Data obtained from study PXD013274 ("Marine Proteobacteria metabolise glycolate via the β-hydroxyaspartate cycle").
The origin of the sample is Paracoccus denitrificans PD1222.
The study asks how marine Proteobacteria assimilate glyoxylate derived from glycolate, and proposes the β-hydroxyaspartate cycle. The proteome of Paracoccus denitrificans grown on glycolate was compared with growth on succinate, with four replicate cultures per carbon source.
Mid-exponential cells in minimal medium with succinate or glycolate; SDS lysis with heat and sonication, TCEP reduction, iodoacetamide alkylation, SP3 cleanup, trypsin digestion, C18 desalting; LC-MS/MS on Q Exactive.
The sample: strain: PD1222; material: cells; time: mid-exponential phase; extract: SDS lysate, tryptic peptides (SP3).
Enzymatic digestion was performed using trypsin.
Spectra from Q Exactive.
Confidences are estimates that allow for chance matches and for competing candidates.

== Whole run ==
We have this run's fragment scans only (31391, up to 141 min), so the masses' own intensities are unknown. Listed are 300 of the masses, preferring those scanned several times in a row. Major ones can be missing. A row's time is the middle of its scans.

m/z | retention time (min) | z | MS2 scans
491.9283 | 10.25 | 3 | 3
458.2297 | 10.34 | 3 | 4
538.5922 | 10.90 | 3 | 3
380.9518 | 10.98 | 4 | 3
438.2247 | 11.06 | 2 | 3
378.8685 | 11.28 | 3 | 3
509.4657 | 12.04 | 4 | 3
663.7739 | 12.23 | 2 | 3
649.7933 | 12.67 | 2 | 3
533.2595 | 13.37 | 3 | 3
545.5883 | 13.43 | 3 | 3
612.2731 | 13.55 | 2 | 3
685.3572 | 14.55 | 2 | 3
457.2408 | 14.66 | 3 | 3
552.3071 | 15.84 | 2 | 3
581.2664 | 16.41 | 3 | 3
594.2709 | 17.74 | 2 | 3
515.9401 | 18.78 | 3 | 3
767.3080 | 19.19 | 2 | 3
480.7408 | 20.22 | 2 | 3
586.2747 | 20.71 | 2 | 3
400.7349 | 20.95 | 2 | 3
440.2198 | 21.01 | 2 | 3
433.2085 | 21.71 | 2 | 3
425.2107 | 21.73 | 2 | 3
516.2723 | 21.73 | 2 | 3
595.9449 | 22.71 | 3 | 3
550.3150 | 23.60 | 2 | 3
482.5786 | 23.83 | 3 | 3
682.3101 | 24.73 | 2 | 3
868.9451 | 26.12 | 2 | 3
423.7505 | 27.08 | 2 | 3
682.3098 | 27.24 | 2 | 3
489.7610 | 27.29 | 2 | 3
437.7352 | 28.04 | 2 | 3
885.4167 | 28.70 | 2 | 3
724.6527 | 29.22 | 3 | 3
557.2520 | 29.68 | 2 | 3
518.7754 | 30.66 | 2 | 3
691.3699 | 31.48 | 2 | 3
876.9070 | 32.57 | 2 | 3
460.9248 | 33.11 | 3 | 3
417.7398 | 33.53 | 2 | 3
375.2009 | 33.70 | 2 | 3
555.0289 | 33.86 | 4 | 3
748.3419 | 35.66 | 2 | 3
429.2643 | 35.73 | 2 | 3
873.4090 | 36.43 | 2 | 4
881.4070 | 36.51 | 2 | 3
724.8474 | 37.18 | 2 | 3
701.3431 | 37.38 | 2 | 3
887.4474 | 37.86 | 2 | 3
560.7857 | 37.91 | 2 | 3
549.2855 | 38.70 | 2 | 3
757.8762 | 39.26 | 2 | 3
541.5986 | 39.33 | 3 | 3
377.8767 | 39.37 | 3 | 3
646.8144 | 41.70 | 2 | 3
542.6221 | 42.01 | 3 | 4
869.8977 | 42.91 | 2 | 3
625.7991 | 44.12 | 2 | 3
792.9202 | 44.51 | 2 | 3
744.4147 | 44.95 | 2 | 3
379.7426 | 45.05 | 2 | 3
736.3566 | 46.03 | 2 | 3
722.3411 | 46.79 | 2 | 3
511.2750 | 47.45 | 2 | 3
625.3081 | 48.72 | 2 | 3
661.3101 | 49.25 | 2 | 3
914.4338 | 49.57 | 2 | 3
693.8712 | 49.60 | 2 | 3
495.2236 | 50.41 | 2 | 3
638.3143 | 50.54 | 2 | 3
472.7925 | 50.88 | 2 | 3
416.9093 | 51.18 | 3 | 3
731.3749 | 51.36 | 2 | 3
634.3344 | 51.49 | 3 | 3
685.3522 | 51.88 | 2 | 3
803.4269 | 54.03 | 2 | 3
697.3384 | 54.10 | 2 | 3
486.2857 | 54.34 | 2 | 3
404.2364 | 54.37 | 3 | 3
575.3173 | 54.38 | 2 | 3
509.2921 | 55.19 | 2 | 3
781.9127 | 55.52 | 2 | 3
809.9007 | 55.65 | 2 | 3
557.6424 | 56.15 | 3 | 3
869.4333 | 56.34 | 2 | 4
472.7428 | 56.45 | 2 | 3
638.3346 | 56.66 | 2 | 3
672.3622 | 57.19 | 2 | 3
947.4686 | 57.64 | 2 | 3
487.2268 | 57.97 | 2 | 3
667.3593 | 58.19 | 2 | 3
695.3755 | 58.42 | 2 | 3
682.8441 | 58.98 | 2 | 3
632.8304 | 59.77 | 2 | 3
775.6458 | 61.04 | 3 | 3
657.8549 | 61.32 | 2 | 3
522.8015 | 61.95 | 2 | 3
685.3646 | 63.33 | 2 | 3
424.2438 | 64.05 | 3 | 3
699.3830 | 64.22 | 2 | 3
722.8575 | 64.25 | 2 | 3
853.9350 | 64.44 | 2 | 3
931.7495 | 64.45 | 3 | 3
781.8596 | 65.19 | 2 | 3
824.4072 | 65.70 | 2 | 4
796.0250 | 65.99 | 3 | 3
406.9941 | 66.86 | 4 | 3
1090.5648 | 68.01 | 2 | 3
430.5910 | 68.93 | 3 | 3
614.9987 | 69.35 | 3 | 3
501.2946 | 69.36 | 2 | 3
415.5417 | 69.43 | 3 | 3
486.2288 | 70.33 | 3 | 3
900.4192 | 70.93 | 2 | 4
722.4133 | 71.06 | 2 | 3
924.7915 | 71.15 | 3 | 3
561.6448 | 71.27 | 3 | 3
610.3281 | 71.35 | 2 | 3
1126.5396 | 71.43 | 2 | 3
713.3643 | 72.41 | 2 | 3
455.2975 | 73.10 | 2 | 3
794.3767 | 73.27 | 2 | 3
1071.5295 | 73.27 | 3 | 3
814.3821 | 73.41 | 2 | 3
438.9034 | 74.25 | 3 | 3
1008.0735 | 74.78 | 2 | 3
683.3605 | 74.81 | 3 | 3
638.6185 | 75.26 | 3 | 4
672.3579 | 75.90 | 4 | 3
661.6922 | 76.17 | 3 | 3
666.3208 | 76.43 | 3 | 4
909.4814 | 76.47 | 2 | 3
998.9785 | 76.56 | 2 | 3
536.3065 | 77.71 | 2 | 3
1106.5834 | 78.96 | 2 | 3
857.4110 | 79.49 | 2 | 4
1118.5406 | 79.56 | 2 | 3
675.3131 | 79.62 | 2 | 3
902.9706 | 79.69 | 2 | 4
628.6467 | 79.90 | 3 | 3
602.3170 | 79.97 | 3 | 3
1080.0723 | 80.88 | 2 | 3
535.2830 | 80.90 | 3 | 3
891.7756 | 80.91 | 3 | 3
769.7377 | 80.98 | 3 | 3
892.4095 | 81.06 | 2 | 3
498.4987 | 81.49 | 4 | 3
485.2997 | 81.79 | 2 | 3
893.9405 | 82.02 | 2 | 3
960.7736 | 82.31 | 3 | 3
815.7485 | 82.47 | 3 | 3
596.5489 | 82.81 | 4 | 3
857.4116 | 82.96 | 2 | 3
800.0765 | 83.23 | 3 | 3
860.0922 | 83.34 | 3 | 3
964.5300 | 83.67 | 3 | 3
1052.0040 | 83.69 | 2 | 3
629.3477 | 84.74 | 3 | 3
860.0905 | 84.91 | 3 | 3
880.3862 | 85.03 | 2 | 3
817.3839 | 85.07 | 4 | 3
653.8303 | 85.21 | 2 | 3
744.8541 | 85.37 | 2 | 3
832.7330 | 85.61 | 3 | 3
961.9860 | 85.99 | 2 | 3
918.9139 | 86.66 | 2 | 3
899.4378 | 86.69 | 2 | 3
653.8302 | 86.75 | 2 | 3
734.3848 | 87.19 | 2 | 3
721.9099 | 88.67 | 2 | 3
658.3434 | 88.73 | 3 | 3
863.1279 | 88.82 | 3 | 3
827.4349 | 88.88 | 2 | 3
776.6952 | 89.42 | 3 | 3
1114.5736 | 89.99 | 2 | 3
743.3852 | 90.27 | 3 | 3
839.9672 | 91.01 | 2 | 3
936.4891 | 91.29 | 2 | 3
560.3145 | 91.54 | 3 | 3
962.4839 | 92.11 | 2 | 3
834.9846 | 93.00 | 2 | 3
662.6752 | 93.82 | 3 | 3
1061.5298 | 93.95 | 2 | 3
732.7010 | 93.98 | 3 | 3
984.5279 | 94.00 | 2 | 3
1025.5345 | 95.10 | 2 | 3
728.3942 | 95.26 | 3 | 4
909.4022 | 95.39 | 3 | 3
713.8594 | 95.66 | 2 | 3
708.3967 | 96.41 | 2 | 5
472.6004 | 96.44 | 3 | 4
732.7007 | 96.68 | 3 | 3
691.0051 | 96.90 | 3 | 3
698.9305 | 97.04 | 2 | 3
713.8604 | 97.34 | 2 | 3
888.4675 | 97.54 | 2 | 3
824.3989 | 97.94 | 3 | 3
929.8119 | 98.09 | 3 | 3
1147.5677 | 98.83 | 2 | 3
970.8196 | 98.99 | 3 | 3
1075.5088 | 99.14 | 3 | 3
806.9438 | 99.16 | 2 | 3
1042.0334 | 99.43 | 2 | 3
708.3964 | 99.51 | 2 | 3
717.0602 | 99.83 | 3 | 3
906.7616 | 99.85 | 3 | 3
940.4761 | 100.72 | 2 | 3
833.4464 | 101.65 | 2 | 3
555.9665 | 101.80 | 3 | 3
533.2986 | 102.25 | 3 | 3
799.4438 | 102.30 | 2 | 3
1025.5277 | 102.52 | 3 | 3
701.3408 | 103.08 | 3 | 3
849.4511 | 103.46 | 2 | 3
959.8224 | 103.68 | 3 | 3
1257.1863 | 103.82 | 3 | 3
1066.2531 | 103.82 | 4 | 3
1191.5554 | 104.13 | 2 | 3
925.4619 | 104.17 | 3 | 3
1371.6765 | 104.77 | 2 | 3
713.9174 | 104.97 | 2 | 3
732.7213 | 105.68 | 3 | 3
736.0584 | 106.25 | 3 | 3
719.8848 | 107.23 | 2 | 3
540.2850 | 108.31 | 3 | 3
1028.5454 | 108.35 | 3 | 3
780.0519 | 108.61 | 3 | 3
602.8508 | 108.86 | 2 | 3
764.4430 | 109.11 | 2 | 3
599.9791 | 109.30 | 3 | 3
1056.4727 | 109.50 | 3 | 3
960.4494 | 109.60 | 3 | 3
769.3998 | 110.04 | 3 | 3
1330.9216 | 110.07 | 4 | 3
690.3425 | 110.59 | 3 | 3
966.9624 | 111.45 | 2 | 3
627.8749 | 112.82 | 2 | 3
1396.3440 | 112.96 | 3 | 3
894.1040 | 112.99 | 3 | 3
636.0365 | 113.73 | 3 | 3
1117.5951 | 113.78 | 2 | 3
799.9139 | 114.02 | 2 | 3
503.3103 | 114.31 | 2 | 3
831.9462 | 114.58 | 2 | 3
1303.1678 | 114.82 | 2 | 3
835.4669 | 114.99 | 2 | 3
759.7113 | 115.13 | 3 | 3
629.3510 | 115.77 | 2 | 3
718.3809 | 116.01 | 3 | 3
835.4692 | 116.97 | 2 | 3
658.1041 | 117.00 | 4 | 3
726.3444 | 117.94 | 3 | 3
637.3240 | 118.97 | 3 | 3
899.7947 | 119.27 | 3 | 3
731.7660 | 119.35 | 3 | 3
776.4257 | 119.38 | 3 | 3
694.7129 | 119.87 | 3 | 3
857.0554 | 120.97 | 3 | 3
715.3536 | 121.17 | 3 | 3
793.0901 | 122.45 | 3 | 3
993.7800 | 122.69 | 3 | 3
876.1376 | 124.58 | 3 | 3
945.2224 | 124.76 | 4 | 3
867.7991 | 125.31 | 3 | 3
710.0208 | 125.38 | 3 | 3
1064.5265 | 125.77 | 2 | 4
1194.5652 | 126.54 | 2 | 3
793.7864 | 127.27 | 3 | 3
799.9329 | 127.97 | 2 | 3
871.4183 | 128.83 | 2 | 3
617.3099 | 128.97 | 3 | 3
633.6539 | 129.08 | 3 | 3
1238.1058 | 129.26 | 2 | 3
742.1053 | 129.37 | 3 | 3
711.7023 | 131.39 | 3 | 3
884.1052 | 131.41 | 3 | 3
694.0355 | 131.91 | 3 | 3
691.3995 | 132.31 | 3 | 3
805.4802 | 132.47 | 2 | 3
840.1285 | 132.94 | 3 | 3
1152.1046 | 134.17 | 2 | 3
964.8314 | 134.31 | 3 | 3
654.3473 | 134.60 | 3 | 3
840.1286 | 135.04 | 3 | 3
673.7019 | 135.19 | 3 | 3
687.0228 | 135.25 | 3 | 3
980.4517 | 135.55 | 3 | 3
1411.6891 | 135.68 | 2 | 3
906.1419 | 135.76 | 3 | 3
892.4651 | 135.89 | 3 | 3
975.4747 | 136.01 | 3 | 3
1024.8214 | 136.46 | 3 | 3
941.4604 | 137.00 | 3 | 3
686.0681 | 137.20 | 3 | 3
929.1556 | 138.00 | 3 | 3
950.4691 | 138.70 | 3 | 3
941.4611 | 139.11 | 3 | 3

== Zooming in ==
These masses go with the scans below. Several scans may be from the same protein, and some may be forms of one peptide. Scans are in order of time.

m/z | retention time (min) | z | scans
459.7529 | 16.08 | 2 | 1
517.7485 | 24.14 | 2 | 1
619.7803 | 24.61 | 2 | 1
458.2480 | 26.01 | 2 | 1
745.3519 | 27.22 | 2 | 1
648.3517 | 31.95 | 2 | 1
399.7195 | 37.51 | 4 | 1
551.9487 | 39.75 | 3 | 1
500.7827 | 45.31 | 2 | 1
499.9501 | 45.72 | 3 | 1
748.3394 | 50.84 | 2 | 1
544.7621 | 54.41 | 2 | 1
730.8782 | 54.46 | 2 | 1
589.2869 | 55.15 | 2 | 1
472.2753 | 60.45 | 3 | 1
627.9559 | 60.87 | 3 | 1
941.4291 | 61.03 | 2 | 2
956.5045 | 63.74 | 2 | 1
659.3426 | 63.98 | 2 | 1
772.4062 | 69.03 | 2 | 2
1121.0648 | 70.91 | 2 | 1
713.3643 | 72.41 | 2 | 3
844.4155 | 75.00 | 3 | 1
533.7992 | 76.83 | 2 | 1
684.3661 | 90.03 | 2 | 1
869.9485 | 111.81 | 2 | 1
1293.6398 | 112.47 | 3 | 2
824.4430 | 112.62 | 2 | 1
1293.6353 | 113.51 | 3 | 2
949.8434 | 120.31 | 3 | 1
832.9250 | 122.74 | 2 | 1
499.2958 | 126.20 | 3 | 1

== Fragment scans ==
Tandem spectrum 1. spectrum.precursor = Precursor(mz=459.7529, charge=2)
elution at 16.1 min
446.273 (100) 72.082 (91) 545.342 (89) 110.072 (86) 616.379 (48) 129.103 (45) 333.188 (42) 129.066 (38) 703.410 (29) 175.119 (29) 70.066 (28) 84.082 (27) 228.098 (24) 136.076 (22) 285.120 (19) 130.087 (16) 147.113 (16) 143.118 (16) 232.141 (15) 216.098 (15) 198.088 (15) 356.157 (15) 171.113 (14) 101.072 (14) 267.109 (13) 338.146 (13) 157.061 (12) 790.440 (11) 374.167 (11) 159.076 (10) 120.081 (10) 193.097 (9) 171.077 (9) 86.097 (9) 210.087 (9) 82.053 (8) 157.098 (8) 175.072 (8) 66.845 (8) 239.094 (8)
Marked peaks:
mz,ion
175.12,y1
232.14,y2
333.19,y3
446.27,y4
545.34,y5
616.38,y6
703.41,y7
790.44,y8
129.07,b2
216.10,b3
374.17,b5
198.09,b3-H2O
285.12,b4-H2O
356.16,b5-H2O
101.07,a2
143.12,AV-CO internal
157.06,SS-H2O internal
159.08,SA internal
171.11,AV internal
175.07,SS internal
72.08,imm(V)
86.10,imm(L/I)
Top candidate: AGSSAVITGR
Chance of being right: 99%
Runners-up: -
Source protein: Invasion associated locus B family protein (Pden_2504, A1B4Z7)

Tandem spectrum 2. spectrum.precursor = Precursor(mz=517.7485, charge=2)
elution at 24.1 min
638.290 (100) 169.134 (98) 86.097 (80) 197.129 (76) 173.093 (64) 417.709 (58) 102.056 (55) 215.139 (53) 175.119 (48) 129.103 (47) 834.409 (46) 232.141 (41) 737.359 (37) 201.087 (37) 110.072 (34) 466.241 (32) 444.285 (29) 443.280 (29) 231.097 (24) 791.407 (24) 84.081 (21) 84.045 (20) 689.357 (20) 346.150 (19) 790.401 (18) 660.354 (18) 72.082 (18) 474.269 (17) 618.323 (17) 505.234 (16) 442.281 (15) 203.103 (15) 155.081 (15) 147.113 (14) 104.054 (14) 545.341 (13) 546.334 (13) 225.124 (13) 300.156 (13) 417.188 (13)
Marked peaks:
mz,ion
175.12,y1
466.24,y4
638.29,y6
737.36,y7
834.41,y8
417.71,y8++
201.09,b2
173.09,a2
72.08,imm(V)
84.05,imm(E-H2O)
102.06,imm(E)
Top candidate: AEPVGDGSFR
Chance of being right: 99%
Runners-up: -
Source protein: Acyl-CoA dehydrogenase domain protein (Pden_3224, A1B711)

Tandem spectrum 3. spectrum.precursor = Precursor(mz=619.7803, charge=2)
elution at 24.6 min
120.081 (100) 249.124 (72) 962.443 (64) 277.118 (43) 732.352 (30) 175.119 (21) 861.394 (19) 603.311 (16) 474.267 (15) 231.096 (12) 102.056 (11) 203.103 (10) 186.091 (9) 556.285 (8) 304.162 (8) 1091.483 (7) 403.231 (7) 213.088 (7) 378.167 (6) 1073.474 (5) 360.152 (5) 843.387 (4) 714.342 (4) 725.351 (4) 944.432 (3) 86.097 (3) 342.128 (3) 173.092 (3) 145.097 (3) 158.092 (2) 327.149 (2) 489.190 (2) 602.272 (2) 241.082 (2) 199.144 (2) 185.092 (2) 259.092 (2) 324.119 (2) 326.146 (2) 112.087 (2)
Marked peaks:
mz,ion
175.12,y1
304.16,y2
403.23,y3
474.27,y4
603.31,y5
732.35,y6
861.39,y7
962.44,y8
1091.48,y9
277.12,b2
378.17,b3
158.09,y1-NH3
714.34,y6-H2O
843.39,y7-H2O
944.43,y8-H2O
1073.47,y9-H2O
360.15,b3-H2O
249.12,a2
203.10,ET-CO internal
213.09,ET-H2O internal
231.10,ET internal
241.08,EE-H2O internal
259.09,EE internal
102.06,imm(E)
112.09,imm(R-NH3)
120.08,imm(F)
Top candidate: FETEEEAVER
Chance of being right: 99%
Runners-up: -
Source protein: Succinate semialdehyde dehydrogenase (Pden_2257, A1B4A5)

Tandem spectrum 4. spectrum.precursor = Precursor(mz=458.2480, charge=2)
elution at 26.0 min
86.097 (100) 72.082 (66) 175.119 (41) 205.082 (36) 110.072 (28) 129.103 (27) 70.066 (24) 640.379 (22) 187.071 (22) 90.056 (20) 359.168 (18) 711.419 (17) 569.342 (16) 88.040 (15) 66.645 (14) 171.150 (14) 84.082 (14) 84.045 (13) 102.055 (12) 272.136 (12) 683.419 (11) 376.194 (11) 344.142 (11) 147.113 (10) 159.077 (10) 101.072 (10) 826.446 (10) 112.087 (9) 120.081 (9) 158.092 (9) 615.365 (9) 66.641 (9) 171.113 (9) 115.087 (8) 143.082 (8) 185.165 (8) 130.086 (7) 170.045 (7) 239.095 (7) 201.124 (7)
Marked peaks:
mz,ion
90.06,y1
205.08,y2
569.34,b5
640.38,b6
711.42,b7
826.45,b8
187.07,y2-H2O
683.42,a7
86.10,imm(L/I)
88.04,imm(D)
112.09,imm(R-NH3)
Top candidate: LRDLAAADA
Chance of being right: 98%
Runners-up: -
Source protein: Xylulose kinase (xylB, A1B410)

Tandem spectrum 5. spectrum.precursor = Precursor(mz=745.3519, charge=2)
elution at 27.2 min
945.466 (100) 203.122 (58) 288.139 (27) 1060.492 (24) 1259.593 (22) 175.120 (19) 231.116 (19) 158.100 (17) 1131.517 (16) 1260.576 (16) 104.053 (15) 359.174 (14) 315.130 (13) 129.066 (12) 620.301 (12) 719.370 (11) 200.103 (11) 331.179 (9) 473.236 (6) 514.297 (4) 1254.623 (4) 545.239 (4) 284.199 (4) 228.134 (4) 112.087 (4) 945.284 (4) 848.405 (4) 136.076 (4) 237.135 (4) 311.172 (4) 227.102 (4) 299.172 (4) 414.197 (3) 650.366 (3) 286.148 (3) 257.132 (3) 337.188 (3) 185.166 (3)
Marked peaks:
mz,ion
175.12,y1
620.30,y5
719.37,y6
848.41,y7
945.47,y8
473.24,y8++
1060.49,y9
1259.59,y12
231.12,b2
288.14,b3
359.17,b4
545.24,b6
286.15,y2-NH3
203.12,a2
331.18,a4
129.07,GA internal
200.10,GAA internal
227.10,PE internal
228.13,VGA internal
299.17,VGAA internal
315.13,GAAD internal
104.05,imm(M)
112.09,imm(R-NH3)
Top candidate: MVGAADPEVSETQR
Chance of being right: 99%
Runners-up: -
Source protein: Acyl-CoA dehydrogenase domain protein (Pden_3224, A1B711)

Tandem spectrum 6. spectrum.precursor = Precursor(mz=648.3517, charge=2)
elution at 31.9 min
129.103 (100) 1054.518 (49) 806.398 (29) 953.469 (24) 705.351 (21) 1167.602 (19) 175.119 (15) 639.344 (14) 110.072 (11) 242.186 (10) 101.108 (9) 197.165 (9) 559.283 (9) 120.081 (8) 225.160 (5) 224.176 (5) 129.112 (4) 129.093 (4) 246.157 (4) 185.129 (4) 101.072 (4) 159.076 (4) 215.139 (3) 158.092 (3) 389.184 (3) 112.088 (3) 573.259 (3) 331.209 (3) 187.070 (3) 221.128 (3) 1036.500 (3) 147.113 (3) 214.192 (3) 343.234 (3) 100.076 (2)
Marked peaks:
mz,ion
175.12,y1
331.21,y3
705.35,y7
806.40,y8
953.47,y9
1054.52,y10
1167.60,y11
242.19,b2
343.23,b3
158.09,y1-NH3
1036.50,y10-H2O
224.18,b2-H2O
225.16,b2-NH3
101.11,a1
214.19,a2
639.34,precursor-H2O++
159.08,TG internal
215.14,LT internal
112.09,imm(R-NH3)
120.08,imm(F)
129.11,imm(R)
Top candidate: KLTFTGSTEVGR
Chance of being right: 99%
Runners-up: -
Source protein: Succinate semialdehyde dehydrogenase (Pden_2257, A1B4A5)

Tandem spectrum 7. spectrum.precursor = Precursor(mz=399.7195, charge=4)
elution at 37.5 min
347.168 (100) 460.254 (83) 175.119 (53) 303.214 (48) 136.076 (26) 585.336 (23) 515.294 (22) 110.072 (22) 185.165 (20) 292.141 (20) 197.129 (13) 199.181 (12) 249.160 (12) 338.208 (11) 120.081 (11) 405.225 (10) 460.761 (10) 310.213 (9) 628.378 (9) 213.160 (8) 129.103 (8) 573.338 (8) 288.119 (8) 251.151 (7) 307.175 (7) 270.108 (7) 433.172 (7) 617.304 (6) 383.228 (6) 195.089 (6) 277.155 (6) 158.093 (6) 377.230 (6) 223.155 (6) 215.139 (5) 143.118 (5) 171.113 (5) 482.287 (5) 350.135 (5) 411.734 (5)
Marked peaks:
mz,ion
175.12,y1
303.21,y2
515.29,y4
628.38,y5
411.73,y7++
307.18,y8+++
277.16,b2
158.09,y1-NH3
249.16,a2
195.09,GH internal
197.13,TI-H2O internal
215.14,TI internal
223.16,HL-CO internal
251.15,HL internal
270.11,GET-H2O internal
288.12,GET internal
292.14,PGH internal
350.14,YGE internal
405.23,IPGH internal
617.30,PGHLPD internal
110.07,imm(H)
136.08,imm(Y)
Top candidate: IYGETIPGHLPDKR
Chance of being right: 99%
Runners-up: -
Source protein: Succinate semialdehyde dehydrogenase (Pden_2257, A1B4A5)

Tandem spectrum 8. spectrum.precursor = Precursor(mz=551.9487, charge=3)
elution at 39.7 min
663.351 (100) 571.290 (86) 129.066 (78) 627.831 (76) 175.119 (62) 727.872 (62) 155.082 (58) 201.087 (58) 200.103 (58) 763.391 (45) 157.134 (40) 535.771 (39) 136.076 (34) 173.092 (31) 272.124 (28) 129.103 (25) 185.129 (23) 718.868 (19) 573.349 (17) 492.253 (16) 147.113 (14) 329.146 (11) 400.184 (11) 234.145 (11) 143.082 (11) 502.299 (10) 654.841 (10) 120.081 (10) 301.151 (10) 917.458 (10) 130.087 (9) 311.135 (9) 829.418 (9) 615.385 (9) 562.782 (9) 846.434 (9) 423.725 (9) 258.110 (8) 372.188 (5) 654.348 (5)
Marked peaks:
mz,ion
175.12,y1
573.35,y4
423.73,y7++
492.25,y8++
535.77,y9++
571.29,y10++
627.83,y11++
663.35,y12++
727.87,y13++
763.39,y14++
129.07,b2
200.10,b3
329.15,b4
400.18,b5
829.42,y7-NH3
562.78,y10-NH3++
654.35,y12-H2O++
654.84,y12-NH3++
718.87,y13-H2O++
311.14,b4-H2O
301.15,a4
372.19,a5
143.08,AA internal
157.13,AL-CO internal
173.09,AE-CO internal
185.13,AL internal
201.09,AE internal
272.12,AAE internal
Top candidate: GAAEALASHASDELRR
Chance of being right: 99%
Runners-up: -
Source protein: Acyl-CoA dehydrogenase domain protein (Pden_3224, A1B711)

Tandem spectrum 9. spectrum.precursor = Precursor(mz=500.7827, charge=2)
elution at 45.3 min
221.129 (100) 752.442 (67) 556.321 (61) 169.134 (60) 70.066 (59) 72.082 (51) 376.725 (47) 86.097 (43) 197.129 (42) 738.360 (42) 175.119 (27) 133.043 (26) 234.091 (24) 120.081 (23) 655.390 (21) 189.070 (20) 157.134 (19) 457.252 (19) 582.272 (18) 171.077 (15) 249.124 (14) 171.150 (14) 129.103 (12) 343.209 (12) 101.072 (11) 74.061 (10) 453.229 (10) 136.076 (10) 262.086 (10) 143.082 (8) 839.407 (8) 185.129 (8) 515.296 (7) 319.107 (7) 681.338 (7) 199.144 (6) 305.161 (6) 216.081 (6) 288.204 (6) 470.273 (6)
Marked peaks:
mz,ion
175.12,y1
343.21,y3
457.25,y4
556.32,y5
655.39,y6
752.44,y7
376.73,y7++
249.12,b2
74.06,a1
221.13,a2
169.13,PV-CO internal
171.15,VV-CO internal
197.13,PV internal
199.14,VV internal
70.07,imm(P)
72.08,imm(V)
120.08,imm(F)
Top candidate: TFPVVNPAR
Chance of being right: 99%
Runners-up: -
Source protein: Succinate semialdehyde dehydrogenase (Pden_2257, A1B4A5)

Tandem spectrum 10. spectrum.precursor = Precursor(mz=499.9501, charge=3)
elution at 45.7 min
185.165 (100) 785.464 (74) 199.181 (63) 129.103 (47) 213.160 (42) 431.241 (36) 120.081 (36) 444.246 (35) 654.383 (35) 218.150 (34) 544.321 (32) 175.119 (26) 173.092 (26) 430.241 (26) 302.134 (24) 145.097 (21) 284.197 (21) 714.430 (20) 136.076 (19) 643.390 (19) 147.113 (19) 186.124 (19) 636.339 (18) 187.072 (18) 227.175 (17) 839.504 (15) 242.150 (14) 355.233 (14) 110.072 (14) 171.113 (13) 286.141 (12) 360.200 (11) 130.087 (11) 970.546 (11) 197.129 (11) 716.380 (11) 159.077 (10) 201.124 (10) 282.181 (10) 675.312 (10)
Marked peaks:
mz,ion
147.11,y1
218.15,y2
444.25,y4
654.38,y6
839.50,y8
970.55,y9
636.34,y12++
227.18,b2
129.10,y1-H2O
130.09,y1-NH3
201.12,y2-NH3
199.18,a2
302.13,TAE internal
Top candidate: ILTAEMGKPLPEAK
Chance of being right: 99%
Runners-up: -
Source protein: Succinate semialdehyde dehydrogenase (Pden_2257, A1B4A5)

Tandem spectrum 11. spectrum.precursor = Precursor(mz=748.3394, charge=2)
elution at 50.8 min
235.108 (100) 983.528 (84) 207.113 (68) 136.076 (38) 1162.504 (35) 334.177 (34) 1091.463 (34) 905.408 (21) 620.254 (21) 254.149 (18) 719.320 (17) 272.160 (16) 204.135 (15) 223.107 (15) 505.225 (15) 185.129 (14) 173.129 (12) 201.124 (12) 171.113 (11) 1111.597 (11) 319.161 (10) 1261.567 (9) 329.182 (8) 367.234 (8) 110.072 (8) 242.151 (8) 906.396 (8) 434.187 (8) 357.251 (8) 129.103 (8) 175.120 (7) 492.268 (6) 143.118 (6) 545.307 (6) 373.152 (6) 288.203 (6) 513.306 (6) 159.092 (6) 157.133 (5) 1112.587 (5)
Marked peaks:
mz,ion
204.14,y2
319.16,y3
434.19,y4
505.23,y5
620.25,y6
719.32,y7
905.41,y8
1091.46,y10
1162.50,y11
1261.57,y12
235.11,b2
334.18,b3
129.10,y1-H2O
207.11,a2
143.12,VA-CO internal
171.11,VA internal
373.15,GEW internal
136.08,imm(Y)
159.09,imm(W)
Top candidate: AYVAGEWVDADDGK
Chance of being right: 99%
Runners-up: -
Source protein: Succinate semialdehyde dehydrogenase (Pden_2257, A1B4A5)
Likely also present: LASLQPQNVQEIR [z=2] - y1 175.12, b2 185.13, b3 272.16, y2 288.20, b5 513.31, y4 545.31, y8 983.53

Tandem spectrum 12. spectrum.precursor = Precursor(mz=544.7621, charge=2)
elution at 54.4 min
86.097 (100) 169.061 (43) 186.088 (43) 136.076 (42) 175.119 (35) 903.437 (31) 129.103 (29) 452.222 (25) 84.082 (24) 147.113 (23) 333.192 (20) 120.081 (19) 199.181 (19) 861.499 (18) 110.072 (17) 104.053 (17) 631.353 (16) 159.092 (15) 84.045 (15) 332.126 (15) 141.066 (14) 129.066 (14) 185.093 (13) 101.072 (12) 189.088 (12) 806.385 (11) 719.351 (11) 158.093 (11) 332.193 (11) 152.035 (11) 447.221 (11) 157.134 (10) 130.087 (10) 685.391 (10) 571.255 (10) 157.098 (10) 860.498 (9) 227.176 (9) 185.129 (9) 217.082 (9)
Marked peaks:
mz,ion
147.11,y1
333.19,y2
719.35,y5
806.39,y6
903.44,y7
452.22,y7++
186.09,b2
129.10,y1-H2O
130.09,y1-NH3
169.06,b2-NH3
158.09,a2
571.26,PSWAE internal
84.05,imm(E-H2O)
84.08,imm(K-NH3)
101.07,imm(Q)
159.09,imm(W)
Top candidate: GQPSWAEWK
Chance of being right: 99%
Runners-up: -
Source protein: Amino acid carrier protein (Pden_0666, A1AZT4)

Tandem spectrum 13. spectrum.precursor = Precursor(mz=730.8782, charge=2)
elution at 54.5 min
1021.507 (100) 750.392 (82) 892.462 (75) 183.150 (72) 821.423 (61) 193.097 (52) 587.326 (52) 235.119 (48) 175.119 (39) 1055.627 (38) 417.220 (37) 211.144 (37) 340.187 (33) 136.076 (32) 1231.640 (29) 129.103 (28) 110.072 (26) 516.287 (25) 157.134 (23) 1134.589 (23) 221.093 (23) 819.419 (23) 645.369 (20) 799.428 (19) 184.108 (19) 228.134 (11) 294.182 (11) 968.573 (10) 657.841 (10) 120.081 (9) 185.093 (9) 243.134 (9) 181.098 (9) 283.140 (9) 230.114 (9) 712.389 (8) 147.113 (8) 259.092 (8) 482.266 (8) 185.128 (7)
Marked peaks:
mz,ion
175.12,y1
417.22,y5
516.29,y6
587.33,y7
750.39,y8
821.42,y9
892.46,y10
1021.51,y11
1134.59,y12
1231.64,y13
230.11,b3
657.84,y14-H2O++
183.15,PI-CO internal
211.14,PI internal
228.13,AVG internal
243.13,IE internal
340.19,PIE internal
136.08,imm(Y)
Top candidate: AGTPIEAAYAVGGGAR
Chance of being right: 99%
Runners-up: -
Source protein: Xylulose kinase (xylB, A1B410)

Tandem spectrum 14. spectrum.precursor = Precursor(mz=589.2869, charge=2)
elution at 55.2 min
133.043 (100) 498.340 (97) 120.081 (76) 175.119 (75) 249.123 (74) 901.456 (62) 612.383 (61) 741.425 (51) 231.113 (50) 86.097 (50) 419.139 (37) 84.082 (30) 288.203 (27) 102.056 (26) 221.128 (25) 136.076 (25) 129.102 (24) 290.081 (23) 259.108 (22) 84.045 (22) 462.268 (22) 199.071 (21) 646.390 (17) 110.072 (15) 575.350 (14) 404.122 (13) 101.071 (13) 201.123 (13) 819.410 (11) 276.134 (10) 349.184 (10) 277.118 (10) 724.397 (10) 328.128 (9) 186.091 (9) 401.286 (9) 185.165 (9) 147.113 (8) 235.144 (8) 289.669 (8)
Marked peaks:
mz,ion
175.12,y1
288.20,y2
401.29,y3
498.34,y4
612.38,y5
741.43,y6
901.46,y7
277.12,b2
724.40,y6-NH3
259.11,b2-H2O
419.14,b3-H2O
102.06,a1
249.12,a2
290.08,C(+57.02)E internal
404.12,C(+57.02)EN internal
84.05,imm(E-H2O)
86.10,imm(L/I)
120.08,imm(F)
133.04,imm(C(cam))
Top candidate: EFC(+57.02)ENPLIR
Chance of being right: 99%
Runners-up: -
Source protein: Succinate semialdehyde dehydrogenase (Pden_2257, A1B4A5)

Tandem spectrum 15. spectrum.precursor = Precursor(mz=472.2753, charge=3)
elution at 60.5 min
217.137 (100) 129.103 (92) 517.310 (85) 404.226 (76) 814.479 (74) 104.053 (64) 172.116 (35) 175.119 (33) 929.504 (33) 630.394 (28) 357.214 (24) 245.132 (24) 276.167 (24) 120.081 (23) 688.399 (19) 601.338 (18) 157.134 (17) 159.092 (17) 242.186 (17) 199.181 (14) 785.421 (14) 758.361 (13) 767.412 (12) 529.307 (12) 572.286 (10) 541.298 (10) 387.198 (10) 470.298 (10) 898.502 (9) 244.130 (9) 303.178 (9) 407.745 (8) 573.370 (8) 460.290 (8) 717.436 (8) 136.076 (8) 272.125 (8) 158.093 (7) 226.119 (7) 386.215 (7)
Marked peaks:
mz,ion
175.12,y1
276.17,y2
404.23,y3
517.31,y4
630.39,y5
814.48,y7
407.75,y7++
929.50,y8
529.31,y9++
245.13,b2
601.34,b5
785.42,b7
898.50,b8
158.09,y1-NH3
386.22,y3-H2O
387.20,y3-NH3
767.41,b7-H2O
217.14,a2
242.19,LK internal
244.13,KD internal
357.21,LKD internal
470.30,LLKD internal
104.05,imm(M)
Top candidate: MLLKDPSLLQTR
Chance of being right: 99%
Runners-up: -
Source protein: Succinate semialdehyde dehydrogenase (Pden_2257, A1B4A5)

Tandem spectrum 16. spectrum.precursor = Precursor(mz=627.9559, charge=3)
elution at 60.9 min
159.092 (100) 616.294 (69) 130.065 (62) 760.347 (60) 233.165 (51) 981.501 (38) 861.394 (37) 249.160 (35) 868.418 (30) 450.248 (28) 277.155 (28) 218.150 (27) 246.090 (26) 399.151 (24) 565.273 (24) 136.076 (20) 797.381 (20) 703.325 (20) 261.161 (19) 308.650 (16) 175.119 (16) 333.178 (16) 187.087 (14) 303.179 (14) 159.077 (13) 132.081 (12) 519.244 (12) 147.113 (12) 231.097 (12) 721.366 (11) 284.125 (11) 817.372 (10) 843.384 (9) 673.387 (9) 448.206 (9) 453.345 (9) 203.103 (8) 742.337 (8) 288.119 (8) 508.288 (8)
Marked peaks:
mz,ion
147.11,y1
218.15,y2
333.18,y3
448.21,y4
519.24,y5
616.29,y6
308.65,y6++
703.33,y7
760.35,y8
861.39,y9
261.16,b2
742.34,y8-H2O
843.38,y9-H2O
817.37,b8-H2O
233.17,a2
159.08,SA internal
203.10,TE-CO internal
231.10,TE internal
284.13,PAD internal
288.12,TEG internal
399.15,PADD internal
159.09,imm(W)
Top candidate: LFTEGESAWTGSPADDAK
Chance of being right: 99%
Runners-up: -
Source protein: Invasion associated locus B family protein (Pden_2504, A1B4Z7)

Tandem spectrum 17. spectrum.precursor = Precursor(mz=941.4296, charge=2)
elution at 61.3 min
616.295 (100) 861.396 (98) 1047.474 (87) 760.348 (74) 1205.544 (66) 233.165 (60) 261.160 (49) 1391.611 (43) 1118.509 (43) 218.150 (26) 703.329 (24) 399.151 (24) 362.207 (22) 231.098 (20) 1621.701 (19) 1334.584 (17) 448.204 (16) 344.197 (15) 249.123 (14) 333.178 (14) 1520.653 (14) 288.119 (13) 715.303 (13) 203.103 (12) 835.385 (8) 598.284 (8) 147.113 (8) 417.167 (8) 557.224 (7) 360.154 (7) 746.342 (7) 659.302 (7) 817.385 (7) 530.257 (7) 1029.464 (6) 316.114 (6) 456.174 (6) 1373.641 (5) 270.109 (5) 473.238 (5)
The same neutral mass as scan 16, in a different charge state and at about the same time. Shared peaks include that scan's y1, y2, y3, y4, y6, y7, y8 and y9.
Marked peaks:
mz,ion
147.11,y1
218.15,y2
333.18,y3
448.20,y4
616.30,y6
703.33,y7
760.35,y8
861.40,y9
1047.47,y10
1118.51,y11
1205.54,y12
1334.58,y13
1391.61,y14
1520.65,y15
1621.70,y16
261.16,b2
362.21,b3
835.39,b8
598.28,y6-H2O
1029.46,y10-H2O
344.20,b3-H2O
473.24,b4-H2O
530.26,b5-H2O
659.30,b6-H2O
746.34,b7-H2O
233.17,a2
203.10,TE-CO internal
231.10,TE internal
249.12,FT internal
270.11,TEG-H2O internal
288.12,TEG internal
316.11,EGE internal
399.15,PADD internal
Top candidate: LFTEGESAWTGSPADDAK
Chance of being right: 99%
Runners-up: -
Source protein: Invasion associated locus B family protein (Pden_2504, A1B4Z7)

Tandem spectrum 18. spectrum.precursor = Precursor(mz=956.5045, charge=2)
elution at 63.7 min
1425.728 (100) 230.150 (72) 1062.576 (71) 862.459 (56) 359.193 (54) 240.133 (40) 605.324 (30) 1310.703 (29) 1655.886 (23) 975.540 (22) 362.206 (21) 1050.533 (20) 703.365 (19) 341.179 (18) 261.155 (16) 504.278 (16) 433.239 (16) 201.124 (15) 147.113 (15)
Marked peaks:
mz,ion
147.11,y1
261.16,y2
362.21,y3
433.24,y4
504.28,y5
605.32,y6
862.46,y9
975.54,y10
1062.58,y11
1310.70,y13
1425.73,y14
359.19,b4
703.37,b7
1050.53,b10
240.13,b3-H2O
341.18,b4-H2O
230.15,a3
201.12,TV internal
Top candidate: GTVTKDTFSLSGITAATNK
Chance of being right: 99%
Runners-up: -
Source protein: Invasion associated locus B family protein (Pden_2504, A1B4Z7)

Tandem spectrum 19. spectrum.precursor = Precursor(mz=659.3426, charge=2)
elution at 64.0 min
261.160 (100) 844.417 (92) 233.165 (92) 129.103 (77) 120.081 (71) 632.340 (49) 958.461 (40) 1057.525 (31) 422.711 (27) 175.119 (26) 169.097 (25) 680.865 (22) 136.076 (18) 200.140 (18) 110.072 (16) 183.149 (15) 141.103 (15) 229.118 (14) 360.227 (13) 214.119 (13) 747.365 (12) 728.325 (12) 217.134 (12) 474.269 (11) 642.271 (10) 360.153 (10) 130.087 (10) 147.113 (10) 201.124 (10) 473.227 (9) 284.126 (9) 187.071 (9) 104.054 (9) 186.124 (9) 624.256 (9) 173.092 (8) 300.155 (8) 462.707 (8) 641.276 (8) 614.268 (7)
Marked peaks:
mz,ion
175.12,y1
632.34,y6
747.37,y7
422.71,y8++
958.46,y9
1057.53,y10
261.16,b2
360.23,b3
474.27,b4
844.42,b8
233.17,a2
186.12,VN-CO internal
187.07,GE internal
214.12,VN internal
300.16,LGE internal
120.08,imm(F)
Top candidate: FLVNPDGTLGER
Chance of being right: 99%
Runners-up: -
Source protein: Acyl-CoA dehydrogenase domain protein (Pden_3224, A1B711)

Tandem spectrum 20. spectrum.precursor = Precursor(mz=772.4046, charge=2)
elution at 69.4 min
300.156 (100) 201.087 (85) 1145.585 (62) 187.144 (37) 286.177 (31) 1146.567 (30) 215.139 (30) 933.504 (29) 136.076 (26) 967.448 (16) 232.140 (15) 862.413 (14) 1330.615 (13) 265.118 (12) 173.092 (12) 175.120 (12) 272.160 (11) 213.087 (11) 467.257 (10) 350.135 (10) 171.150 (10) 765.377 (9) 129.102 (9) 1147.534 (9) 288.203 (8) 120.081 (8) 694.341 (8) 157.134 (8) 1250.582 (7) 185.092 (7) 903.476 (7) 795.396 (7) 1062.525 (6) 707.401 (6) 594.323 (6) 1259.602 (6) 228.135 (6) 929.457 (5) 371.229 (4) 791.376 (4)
Marked peaks:
mz,ion
594.32,y6
933.50,y9
467.26,y9++
1145.59,y11
201.09,b2
300.16,b3
129.10,y1-H2O
173.09,a2
272.16,a3
185.09,PD-CO internal
213.09,PD internal
136.08,imm(Y)
Top candidate: AEVVPDPELAAAYAK
Chance of being right: 90%
Runners-up: -
Source protein: Xylulose kinase (xylB, A1B410)

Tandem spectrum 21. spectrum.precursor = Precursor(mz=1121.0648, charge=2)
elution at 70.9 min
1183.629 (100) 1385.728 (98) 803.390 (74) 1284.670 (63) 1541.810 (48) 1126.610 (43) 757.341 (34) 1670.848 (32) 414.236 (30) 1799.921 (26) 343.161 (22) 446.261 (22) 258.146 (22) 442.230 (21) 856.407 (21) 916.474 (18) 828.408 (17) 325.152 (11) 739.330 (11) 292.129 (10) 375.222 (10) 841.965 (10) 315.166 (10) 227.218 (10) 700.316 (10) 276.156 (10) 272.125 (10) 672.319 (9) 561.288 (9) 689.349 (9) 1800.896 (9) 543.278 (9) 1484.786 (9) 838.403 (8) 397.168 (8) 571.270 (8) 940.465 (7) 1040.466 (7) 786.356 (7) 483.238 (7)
Marked peaks:
mz,ion
276.16,y2
375.22,y3
446.26,y4
561.29,y5
689.35,y6
803.39,y7
916.47,y8
1126.61,y10
1183.63,y11
1284.67,y12
1385.73,y13
1484.79,y14
1541.81,y15
1670.85,y16
1799.92,y17
272.13,b3
442.23,b5
571.27,b6
700.32,b7
757.34,b8
856.41,b9
258.15,y2-H2O
543.28,y5-H2O
672.32,y6-NH3
786.36,y7-NH3
739.33,b8-H2O
838.40,b9-H2O
414.24,a5
828.41,a9
343.16,GDGL internal
Top candidate: VGDGLEEGVTTGPLINQDAVEK
Chance of being right: 99%
Runners-up: -
Source protein: Succinate semialdehyde dehydrogenase (Pden_2257, A1B4A5)

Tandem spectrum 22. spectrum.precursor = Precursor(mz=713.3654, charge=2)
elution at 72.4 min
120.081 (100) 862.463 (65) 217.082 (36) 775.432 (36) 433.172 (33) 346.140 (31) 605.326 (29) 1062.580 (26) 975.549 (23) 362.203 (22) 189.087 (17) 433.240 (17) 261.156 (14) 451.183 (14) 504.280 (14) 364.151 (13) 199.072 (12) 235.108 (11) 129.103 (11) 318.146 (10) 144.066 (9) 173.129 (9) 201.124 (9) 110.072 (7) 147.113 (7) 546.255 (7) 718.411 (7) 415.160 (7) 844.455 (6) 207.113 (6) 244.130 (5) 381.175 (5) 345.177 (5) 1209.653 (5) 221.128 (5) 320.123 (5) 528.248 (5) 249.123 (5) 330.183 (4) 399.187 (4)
Relative to scan 18, this peptide measures about 486.28 Da lighter. Recurring here: that scan's y2, y3, y4, y5, y6, y9, y10 and y11. Moved by the same mass: scan 18's b7 to 217.08 (b2 here).
Marked peaks:
mz,ion
147.11,y1
261.16,y2
362.20,y3
433.24,y4
504.28,y5
605.33,y6
718.41,y7
775.43,y8
862.46,y9
975.55,y10
1062.58,y11
1209.65,y12
217.08,b2
364.15,b3
451.18,b4
129.10,y1-H2O
244.13,y2-NH3
345.18,y3-NH3
844.46,y9-H2O
199.07,b2-H2O
346.14,b3-H2O
433.17,b4-H2O
546.26,b5-H2O
189.09,a2
173.13,SL-CO internal
201.12,SL internal
207.11,FS-CO internal
221.13,TF-CO internal
235.11,FS internal
249.12,TF internal
120.08,imm(F)
Top candidate: DTFSLSGITAATNK
Chance of being right: 99%
Runners-up: -
Source protein: Invasion associated locus B family protein (Pden_2504, A1B4Z7)

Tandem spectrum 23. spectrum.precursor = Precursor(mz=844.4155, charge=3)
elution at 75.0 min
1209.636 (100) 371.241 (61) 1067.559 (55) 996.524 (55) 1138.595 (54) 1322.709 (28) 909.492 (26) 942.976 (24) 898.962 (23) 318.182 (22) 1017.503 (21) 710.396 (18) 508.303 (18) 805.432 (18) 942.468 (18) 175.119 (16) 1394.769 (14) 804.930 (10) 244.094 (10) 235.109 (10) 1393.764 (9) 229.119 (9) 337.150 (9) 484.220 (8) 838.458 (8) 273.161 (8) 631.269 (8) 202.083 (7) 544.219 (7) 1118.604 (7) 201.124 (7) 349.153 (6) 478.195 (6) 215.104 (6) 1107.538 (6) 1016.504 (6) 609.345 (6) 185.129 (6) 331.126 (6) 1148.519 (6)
Marked peaks:
mz,ion
175.12,y1
371.24,y3
508.30,y4
609.35,y5
710.40,y6
838.46,y7
909.49,y8
996.52,y9
1067.56,y10
1138.60,y11
1209.64,y12
1322.71,y13
1393.76,y14
804.93,y17++
898.96,y19++
942.47,y20++
1107.54,y23++
318.18,b3
631.27,b6-NH3
185.13,AI internal
202.08,SN internal
235.11,FS internal
244.09,NE internal
331.13,SNE internal
349.15,FSN internal
478.20,FSNE internal
805.43,y17++ isotope
942.98,y20++ isotope
1394.77,y14 isotope
Top candidate: GIFSNESGMGSAAIAAASAQTTHPVR
Chance of being right: 99%
Runners-up: -
Source protein: Amino acid carrier protein (Pden_0666, A1AZT4)

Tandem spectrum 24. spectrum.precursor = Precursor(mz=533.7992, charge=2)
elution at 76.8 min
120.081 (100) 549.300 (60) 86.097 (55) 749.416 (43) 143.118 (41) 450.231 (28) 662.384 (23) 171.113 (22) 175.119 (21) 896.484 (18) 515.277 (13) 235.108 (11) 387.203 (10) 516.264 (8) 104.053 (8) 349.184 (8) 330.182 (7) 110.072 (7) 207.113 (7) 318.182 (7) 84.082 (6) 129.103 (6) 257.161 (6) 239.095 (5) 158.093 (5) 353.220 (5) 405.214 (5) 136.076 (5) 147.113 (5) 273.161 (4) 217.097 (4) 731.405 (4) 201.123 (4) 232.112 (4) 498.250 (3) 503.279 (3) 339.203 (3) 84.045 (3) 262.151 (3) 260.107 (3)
Marked peaks:
mz,ion
175.12,y1
262.15,y2
349.18,y3
450.23,y4
549.30,y5
662.38,y6
749.42,y7
896.48,y8
171.11,b2
318.18,b3
405.21,b4
158.09,y1-NH3
731.41,y7-H2O
387.20,b4-H2O
143.12,a2
201.12,SI internal
207.11,FS-CO internal
217.10,FS-H2O internal
235.11,FS internal
86.10,imm(L/I)
120.08,imm(F)
Top candidate: GLFSIVTSSR
Chance of being right: 99%
Runners-up: -
Source protein: Succinate semialdehyde dehydrogenase (Pden_2257, A1B4A5)

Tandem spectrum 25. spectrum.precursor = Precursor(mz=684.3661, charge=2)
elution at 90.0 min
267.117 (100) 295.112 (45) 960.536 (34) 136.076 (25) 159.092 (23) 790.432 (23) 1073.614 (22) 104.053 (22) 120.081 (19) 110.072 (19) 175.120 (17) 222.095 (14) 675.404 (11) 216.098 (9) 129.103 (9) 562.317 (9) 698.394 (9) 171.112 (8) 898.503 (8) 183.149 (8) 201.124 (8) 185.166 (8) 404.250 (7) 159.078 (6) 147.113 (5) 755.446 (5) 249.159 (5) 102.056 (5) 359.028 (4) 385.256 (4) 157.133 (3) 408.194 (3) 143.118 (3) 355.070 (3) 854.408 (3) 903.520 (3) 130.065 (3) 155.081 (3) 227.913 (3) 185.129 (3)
Marked peaks:
mz,ion
147.11,y1
404.25,y4
562.32,y6
675.40,y7
790.43,y8
903.52,y9
960.54,y10
1073.61,y11
295.11,b2
408.19,b3
129.10,y1-H2O
267.12,a2
143.12,LG-CO internal
159.08,GT internal
171.11,LG internal
104.05,imm(M)
136.08,imm(Y)
Top candidate: MYLGIDLGTSGIK
Chance of being right: 99%
Runners-up: -
Source protein: Xylulose kinase (xylB, A1B410)

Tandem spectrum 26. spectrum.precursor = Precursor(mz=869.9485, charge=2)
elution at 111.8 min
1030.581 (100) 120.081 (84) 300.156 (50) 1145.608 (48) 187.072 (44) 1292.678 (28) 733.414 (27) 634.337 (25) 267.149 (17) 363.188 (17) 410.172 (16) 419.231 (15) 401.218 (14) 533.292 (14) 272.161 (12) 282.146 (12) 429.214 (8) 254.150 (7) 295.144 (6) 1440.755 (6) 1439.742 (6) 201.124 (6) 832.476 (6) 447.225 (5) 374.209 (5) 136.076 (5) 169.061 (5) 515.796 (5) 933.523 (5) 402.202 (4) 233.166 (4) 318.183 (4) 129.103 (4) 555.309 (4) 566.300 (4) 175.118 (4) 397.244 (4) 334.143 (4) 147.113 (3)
Marked peaks:
mz,ion
147.11,y1
363.19,y3
533.29,y5
634.34,y6
733.41,y7
832.48,y8
933.52,y9
1030.58,y10
515.80,y10++
1145.61,y11
1292.68,y12
1439.74,y13
187.07,b2
300.16,b3
447.23,b4
129.10,y1-H2O
169.06,b2-H2O
282.15,b3-H2O
429.21,b4-H2O
272.16,a3
419.23,a4
201.12,TV internal
267.15,FF-CO internal
295.14,FF internal
318.18,GLF internal
397.24,PTVV internal
410.17,FFD internal
120.08,imm(F)
1440.76,y13 isotope
Top candidate: EGLFFDPTVVTGITDK
Chance of being right: 99%
Runners-up: -
Source protein: Succinate semialdehyde dehydrogenase (Pden_2257, A1B4A5)

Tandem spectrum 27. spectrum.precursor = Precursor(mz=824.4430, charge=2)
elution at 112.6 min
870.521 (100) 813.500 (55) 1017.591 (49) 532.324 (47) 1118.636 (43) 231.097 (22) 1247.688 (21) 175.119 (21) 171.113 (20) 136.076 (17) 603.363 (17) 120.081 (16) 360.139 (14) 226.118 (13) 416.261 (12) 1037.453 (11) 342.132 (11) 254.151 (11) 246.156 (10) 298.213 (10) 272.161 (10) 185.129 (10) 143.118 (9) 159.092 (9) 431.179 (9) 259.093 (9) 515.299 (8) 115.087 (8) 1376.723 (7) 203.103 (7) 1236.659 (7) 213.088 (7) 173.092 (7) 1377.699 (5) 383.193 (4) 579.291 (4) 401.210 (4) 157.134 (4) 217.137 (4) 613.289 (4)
Marked peaks:
mz,ion
175.12,y1
532.32,y4
603.36,y5
813.50,y7
870.52,y8
1017.59,y9
1118.64,y10
1247.69,y11
1376.72,y12
171.11,b2
272.16,b3
515.30,y4-NH3
254.15,b3-H2O
383.19,b4-H2O
613.29,b6-H2O
143.12,a2
157.13,LA-CO internal
173.09,AT internal
185.13,LA internal
203.10,TE-CO internal
213.09,TE-H2O internal
231.10,TE internal
259.09,EE internal
342.13,TEE-H2O internal
360.14,TEE internal
431.18,ATEE internal
120.08,imm(F)
Top candidate: VATEETFGPLAPLFR
Chance of being right: 99%
Runners-up: -
Source protein: Succinate semialdehyde dehydrogenase (Pden_2257, A1B4A5)

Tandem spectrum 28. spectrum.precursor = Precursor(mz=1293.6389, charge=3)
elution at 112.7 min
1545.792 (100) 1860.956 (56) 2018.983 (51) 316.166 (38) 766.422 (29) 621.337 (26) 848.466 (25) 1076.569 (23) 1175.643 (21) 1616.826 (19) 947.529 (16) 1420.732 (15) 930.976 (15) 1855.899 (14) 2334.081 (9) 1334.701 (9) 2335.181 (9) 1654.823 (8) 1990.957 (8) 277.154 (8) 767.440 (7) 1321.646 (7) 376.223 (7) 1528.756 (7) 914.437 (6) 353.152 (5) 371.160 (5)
Marked peaks:
mz,ion
621.34,y6
848.47,y8
947.53,y9
1076.57,y10
1175.64,y11
1545.79,y15
1616.83,y16
1860.96,y18
930.98,y18++
277.15,b2
376.22,b3
766.42,b6
1321.65,b12
1420.73,b13
1654.82,b15
1855.90,b18
2018.98,b19
1528.76,y15-NH3
1990.96,a19
316.17,PFA internal
Top candidate: LYVAYRPGQSGEVSFSGGYPFAPDSAVEVNIGGNVFK
Chance of being right: 90%
Runners-up: -
Source protein: Invasion associated locus B family protein (Pden_2504, A1B4Z7)

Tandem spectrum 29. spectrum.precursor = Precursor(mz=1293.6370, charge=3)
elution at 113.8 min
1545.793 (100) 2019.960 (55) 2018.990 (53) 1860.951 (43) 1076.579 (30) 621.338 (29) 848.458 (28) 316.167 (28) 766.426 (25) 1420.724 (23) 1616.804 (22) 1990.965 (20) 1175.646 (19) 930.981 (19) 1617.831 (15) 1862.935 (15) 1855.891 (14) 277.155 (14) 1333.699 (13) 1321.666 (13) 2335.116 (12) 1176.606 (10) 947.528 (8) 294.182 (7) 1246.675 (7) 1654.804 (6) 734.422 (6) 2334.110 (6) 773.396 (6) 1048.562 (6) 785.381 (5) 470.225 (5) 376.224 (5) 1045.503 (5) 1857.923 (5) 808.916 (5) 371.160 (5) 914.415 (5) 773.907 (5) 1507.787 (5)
Same precursor as scan 28. Shared peaks include that scan's y8, y9, y10, y11, y15, y16, y18 and y18++.
Marked peaks:
mz,ion
294.18,y2
621.34,y6
734.42,y7
848.46,y8
947.53,y9
1076.58,y10
1175.65,y11
1246.68,y12
1333.70,y13
1545.79,y15
773.40,y15++
1616.80,y16
808.92,y16++
1860.95,y18
930.98,y18++
277.16,b2
376.22,b3
766.43,b6
1048.56,b9
1321.67,b12
1420.72,b13
1654.80,b15
1855.89,b18
2018.99,b19
2334.11,b22
1857.92,b36-H2O++
1990.97,a19
316.17,PFA internal
371.16,APDS internal
470.23,PDSAV internal
2335.12,b22 isotope
Top candidate: LYVAYRPGQSGEVSFSGGYPFAPDSAVEVNIGGNVFK
Chance of being right: 99%
Runners-up: -
Source protein: Invasion associated locus B family protein (Pden_2504, A1B4Z7)

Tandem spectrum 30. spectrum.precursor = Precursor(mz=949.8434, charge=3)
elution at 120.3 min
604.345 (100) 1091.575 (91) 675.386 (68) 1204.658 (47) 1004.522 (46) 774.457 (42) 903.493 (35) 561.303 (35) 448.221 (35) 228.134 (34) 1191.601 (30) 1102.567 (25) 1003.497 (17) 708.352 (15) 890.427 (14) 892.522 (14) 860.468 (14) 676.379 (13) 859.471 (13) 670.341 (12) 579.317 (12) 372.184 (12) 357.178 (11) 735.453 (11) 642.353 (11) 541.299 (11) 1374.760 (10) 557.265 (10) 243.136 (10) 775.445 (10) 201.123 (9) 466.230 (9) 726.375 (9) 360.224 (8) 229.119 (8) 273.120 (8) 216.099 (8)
Marked peaks:
mz,ion
360.22,y4
604.35,y6
675.39,y7
774.46,y8
903.49,y9
1091.58,y11
1204.66,y12
1374.76,y14
228.13,b2
357.18,b3
541.30,b5
670.34,b6
890.43,b8
1003.50,b9
1102.57,b10
201.12,IS internal
216.10,NT internal
229.12,EV internal
243.14,LE internal
273.12,NTG internal
Top candidate: VQEALEYGIVGVNTGIISTEVAPFGGVK
Chance of being right: 99%
Runners-up: -
Source protein: Succinate semialdehyde dehydrogenase (Pden_2257, A1B4A5)

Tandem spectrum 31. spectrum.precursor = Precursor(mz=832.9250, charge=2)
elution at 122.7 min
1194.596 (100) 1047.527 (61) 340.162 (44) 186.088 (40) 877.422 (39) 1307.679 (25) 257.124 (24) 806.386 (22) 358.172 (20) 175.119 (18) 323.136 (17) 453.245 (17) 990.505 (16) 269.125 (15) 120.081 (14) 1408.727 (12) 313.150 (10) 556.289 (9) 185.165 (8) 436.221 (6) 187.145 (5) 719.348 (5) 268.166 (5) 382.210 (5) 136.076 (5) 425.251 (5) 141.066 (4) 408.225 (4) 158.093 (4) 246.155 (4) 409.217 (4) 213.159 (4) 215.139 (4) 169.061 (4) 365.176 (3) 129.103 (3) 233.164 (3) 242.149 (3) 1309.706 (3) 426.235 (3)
Marked peaks:
mz,ion
175.12,y1
246.16,y2
409.22,y3
556.29,y4
719.35,y5
806.39,y6
877.42,y7
990.51,y8
1047.53,y9
1194.60,y10
1307.68,y11
1408.73,y12
186.09,b2
257.12,b3
358.17,b4
169.06,b2-NH3
340.16,b4-H2O
453.25,b5-H2O
158.09,a2
187.15,TI-CO internal
215.14,TI internal
242.15,GLA internal
120.08,imm(F)
136.08,imm(Y)
Top candidate: ANATIFGLASYFYAR
Chance of being right: 99%
Runners-up: -
Source protein: Succinate semialdehyde dehydrogenase (Pden_2257, A1B4A5)

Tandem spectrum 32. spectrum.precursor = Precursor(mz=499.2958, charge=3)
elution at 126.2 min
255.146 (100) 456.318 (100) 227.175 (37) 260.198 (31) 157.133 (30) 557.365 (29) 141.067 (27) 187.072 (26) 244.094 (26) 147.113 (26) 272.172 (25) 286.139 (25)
Marked peaks:
mz,ion
147.11,y1
260.20,y2
456.32,y4
557.37,y5
187.07,b2
227.18,LL internal
244.09,DAG internal
286.14,GDL internal
Top candidate: ADAGDLVALLTPVIK
Chance of being right: 90%
Runners-up: -
Source protein: Acyl-CoA dehydrogenase domain protein (Pden_3224, A1B711)

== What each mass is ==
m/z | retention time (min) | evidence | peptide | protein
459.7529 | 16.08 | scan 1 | AGSSAVITGR | Invasion associated locus B family protein (A1B4Z7)
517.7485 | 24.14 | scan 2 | AEPVGDGSFR | Acyl-CoA dehydrogenase domain protein (A1B711)
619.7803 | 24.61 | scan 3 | FETEEEAVER | Succinate semialdehyde dehydrogenase (A1B4A5)
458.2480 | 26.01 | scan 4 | LRDLAAADA | xylB
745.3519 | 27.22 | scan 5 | MVGAADPEVSETQR | Acyl-CoA dehydrogenase domain protein (A1B711)
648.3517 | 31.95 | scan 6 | KLTFTGSTEVGR | Succinate semialdehyde dehydrogenase (A1B4A5)
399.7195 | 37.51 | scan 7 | IYGETIPGHLPDKR | Succinate semialdehyde dehydrogenase (A1B4A5)
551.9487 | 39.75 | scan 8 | GAAEALASHASDELRR | Acyl-CoA dehydrogenase domain protein (A1B711)
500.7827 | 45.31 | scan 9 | TFPVVNPAR | Succinate semialdehyde dehydrogenase (A1B4A5)
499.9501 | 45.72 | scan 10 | ILTAEMGKPLPEAK | Succinate semialdehyde dehydrogenase (A1B4A5)
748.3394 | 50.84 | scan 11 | AYVAGEWVDADDGK | Succinate semialdehyde dehydrogenase (A1B4A5)
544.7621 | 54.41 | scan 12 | GQPSWAEWK | Amino acid carrier protein (A1AZT4)
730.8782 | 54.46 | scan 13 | AGTPIEAAYAVGGGAR | xylB
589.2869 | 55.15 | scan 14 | EFC(+57.02)ENPLIR | Succinate semialdehyde dehydrogenase (A1B4A5)
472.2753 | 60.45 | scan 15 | MLLKDPSLLQTR | Succinate semialdehyde dehydrogenase (A1B4A5)
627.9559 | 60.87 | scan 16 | LFTEGESAWTGSPADDAK | Invasion associated locus B family protein (A1B4Z7)
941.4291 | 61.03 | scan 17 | LFTEGESAWTGSPADDAK | Invasion associated locus B family protein (A1B4Z7)
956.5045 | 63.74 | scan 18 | GTVTKDTFSLSGITAATNK | Invasion associated locus B family protein (A1B4Z7)
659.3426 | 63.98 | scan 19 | FLVNPDGTLGER | Acyl-CoA dehydrogenase domain protein (A1B711)
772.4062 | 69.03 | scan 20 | AEVVPDPELAAAYAK | xylB
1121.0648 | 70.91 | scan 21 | VGDGLEEGVTTGPLINQDAVEK | Succinate semialdehyde dehydrogenase (A1B4A5)
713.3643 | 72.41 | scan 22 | DTFSLSGITAATNK | Invasion associated locus B family protein (A1B4Z7)
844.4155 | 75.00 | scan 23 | GIFSNESGMGSAAIAAASAQTTHPVR | Amino acid carrier protein (A1AZT4)
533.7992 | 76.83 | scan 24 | GLFSIVTSSR | Succinate semialdehyde dehydrogenase (A1B4A5)
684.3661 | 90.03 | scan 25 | MYLGIDLGTSGIK | xylB
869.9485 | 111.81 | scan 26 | EGLFFDPTVVTGITDK | Succinate semialdehyde dehydrogenase (A1B4A5)
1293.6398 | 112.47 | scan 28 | LYVAYRPGQSGEVSFSGGYPFAPDSAVEVNIGGNVFK | Invasion associated locus B family protein (A1B4Z7)
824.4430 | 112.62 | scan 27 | VATEETFGPLAPLFR | Succinate semialdehyde dehydrogenase (A1B4A5)
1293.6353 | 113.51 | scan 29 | LYVAYRPGQSGEVSFSGGYPFAPDSAVEVNIGGNVFK | Invasion associated locus B family protein (A1B4Z7)
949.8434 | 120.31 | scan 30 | VQEALEYGIVGVNTGIISTEVAPFGGVK | Succinate semialdehyde dehydrogenase (A1B4A5)
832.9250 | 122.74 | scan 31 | ANATIFGLASYFYAR | Succinate semialdehyde dehydrogenase (A1B4A5)
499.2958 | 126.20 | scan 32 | ADAGDLVALLTPVIK | Acyl-CoA dehydrogenase domain protein (A1B711)

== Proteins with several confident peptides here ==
- Scans 1, 16, 17, 18, 22, 28 and 29: 5 peptides of Invasion associated locus B family protein (Pden_2504, A1B4Z7). These scans cover residues 77-131, 138-147 and 151-169 of its 175 residues.
- Scans 2, 5, 8, 19 and 32: 5 peptides of Acyl-CoA dehydrogenase domain protein (Pden_3224, A1B711). These scans cover residues 133-148, 181-190, 235-246, 380-394 and 534-547 of its 584 residues.
- Scans 3, 6, 7, 9, 10, 11, 14, 15, 21, 24, 26, 27, 30 and 31: 14 peptides of Succinate semialdehyde dehydrogenase (Pden_2257, A1B4A5). These scans cover residues 10-44, 102-115, 135-148, 213-222, 229-249, 328-349, 372-387, 390-429 and 437-464 of its 490 residues.
- Scans 4, 13, 20 and 25: 4 peptides of Xylulose kinase (xylB, A1B410). These scans cover residues 1-13, 382-397, 451-465 and 477-485 of its 485 residues.
- Scans 12 and 23: 2 peptides of Amino acid carrier protein (Pden_0666, A1AZT4). These scans cover residues 278-303 and 474-482 of its 487 residues.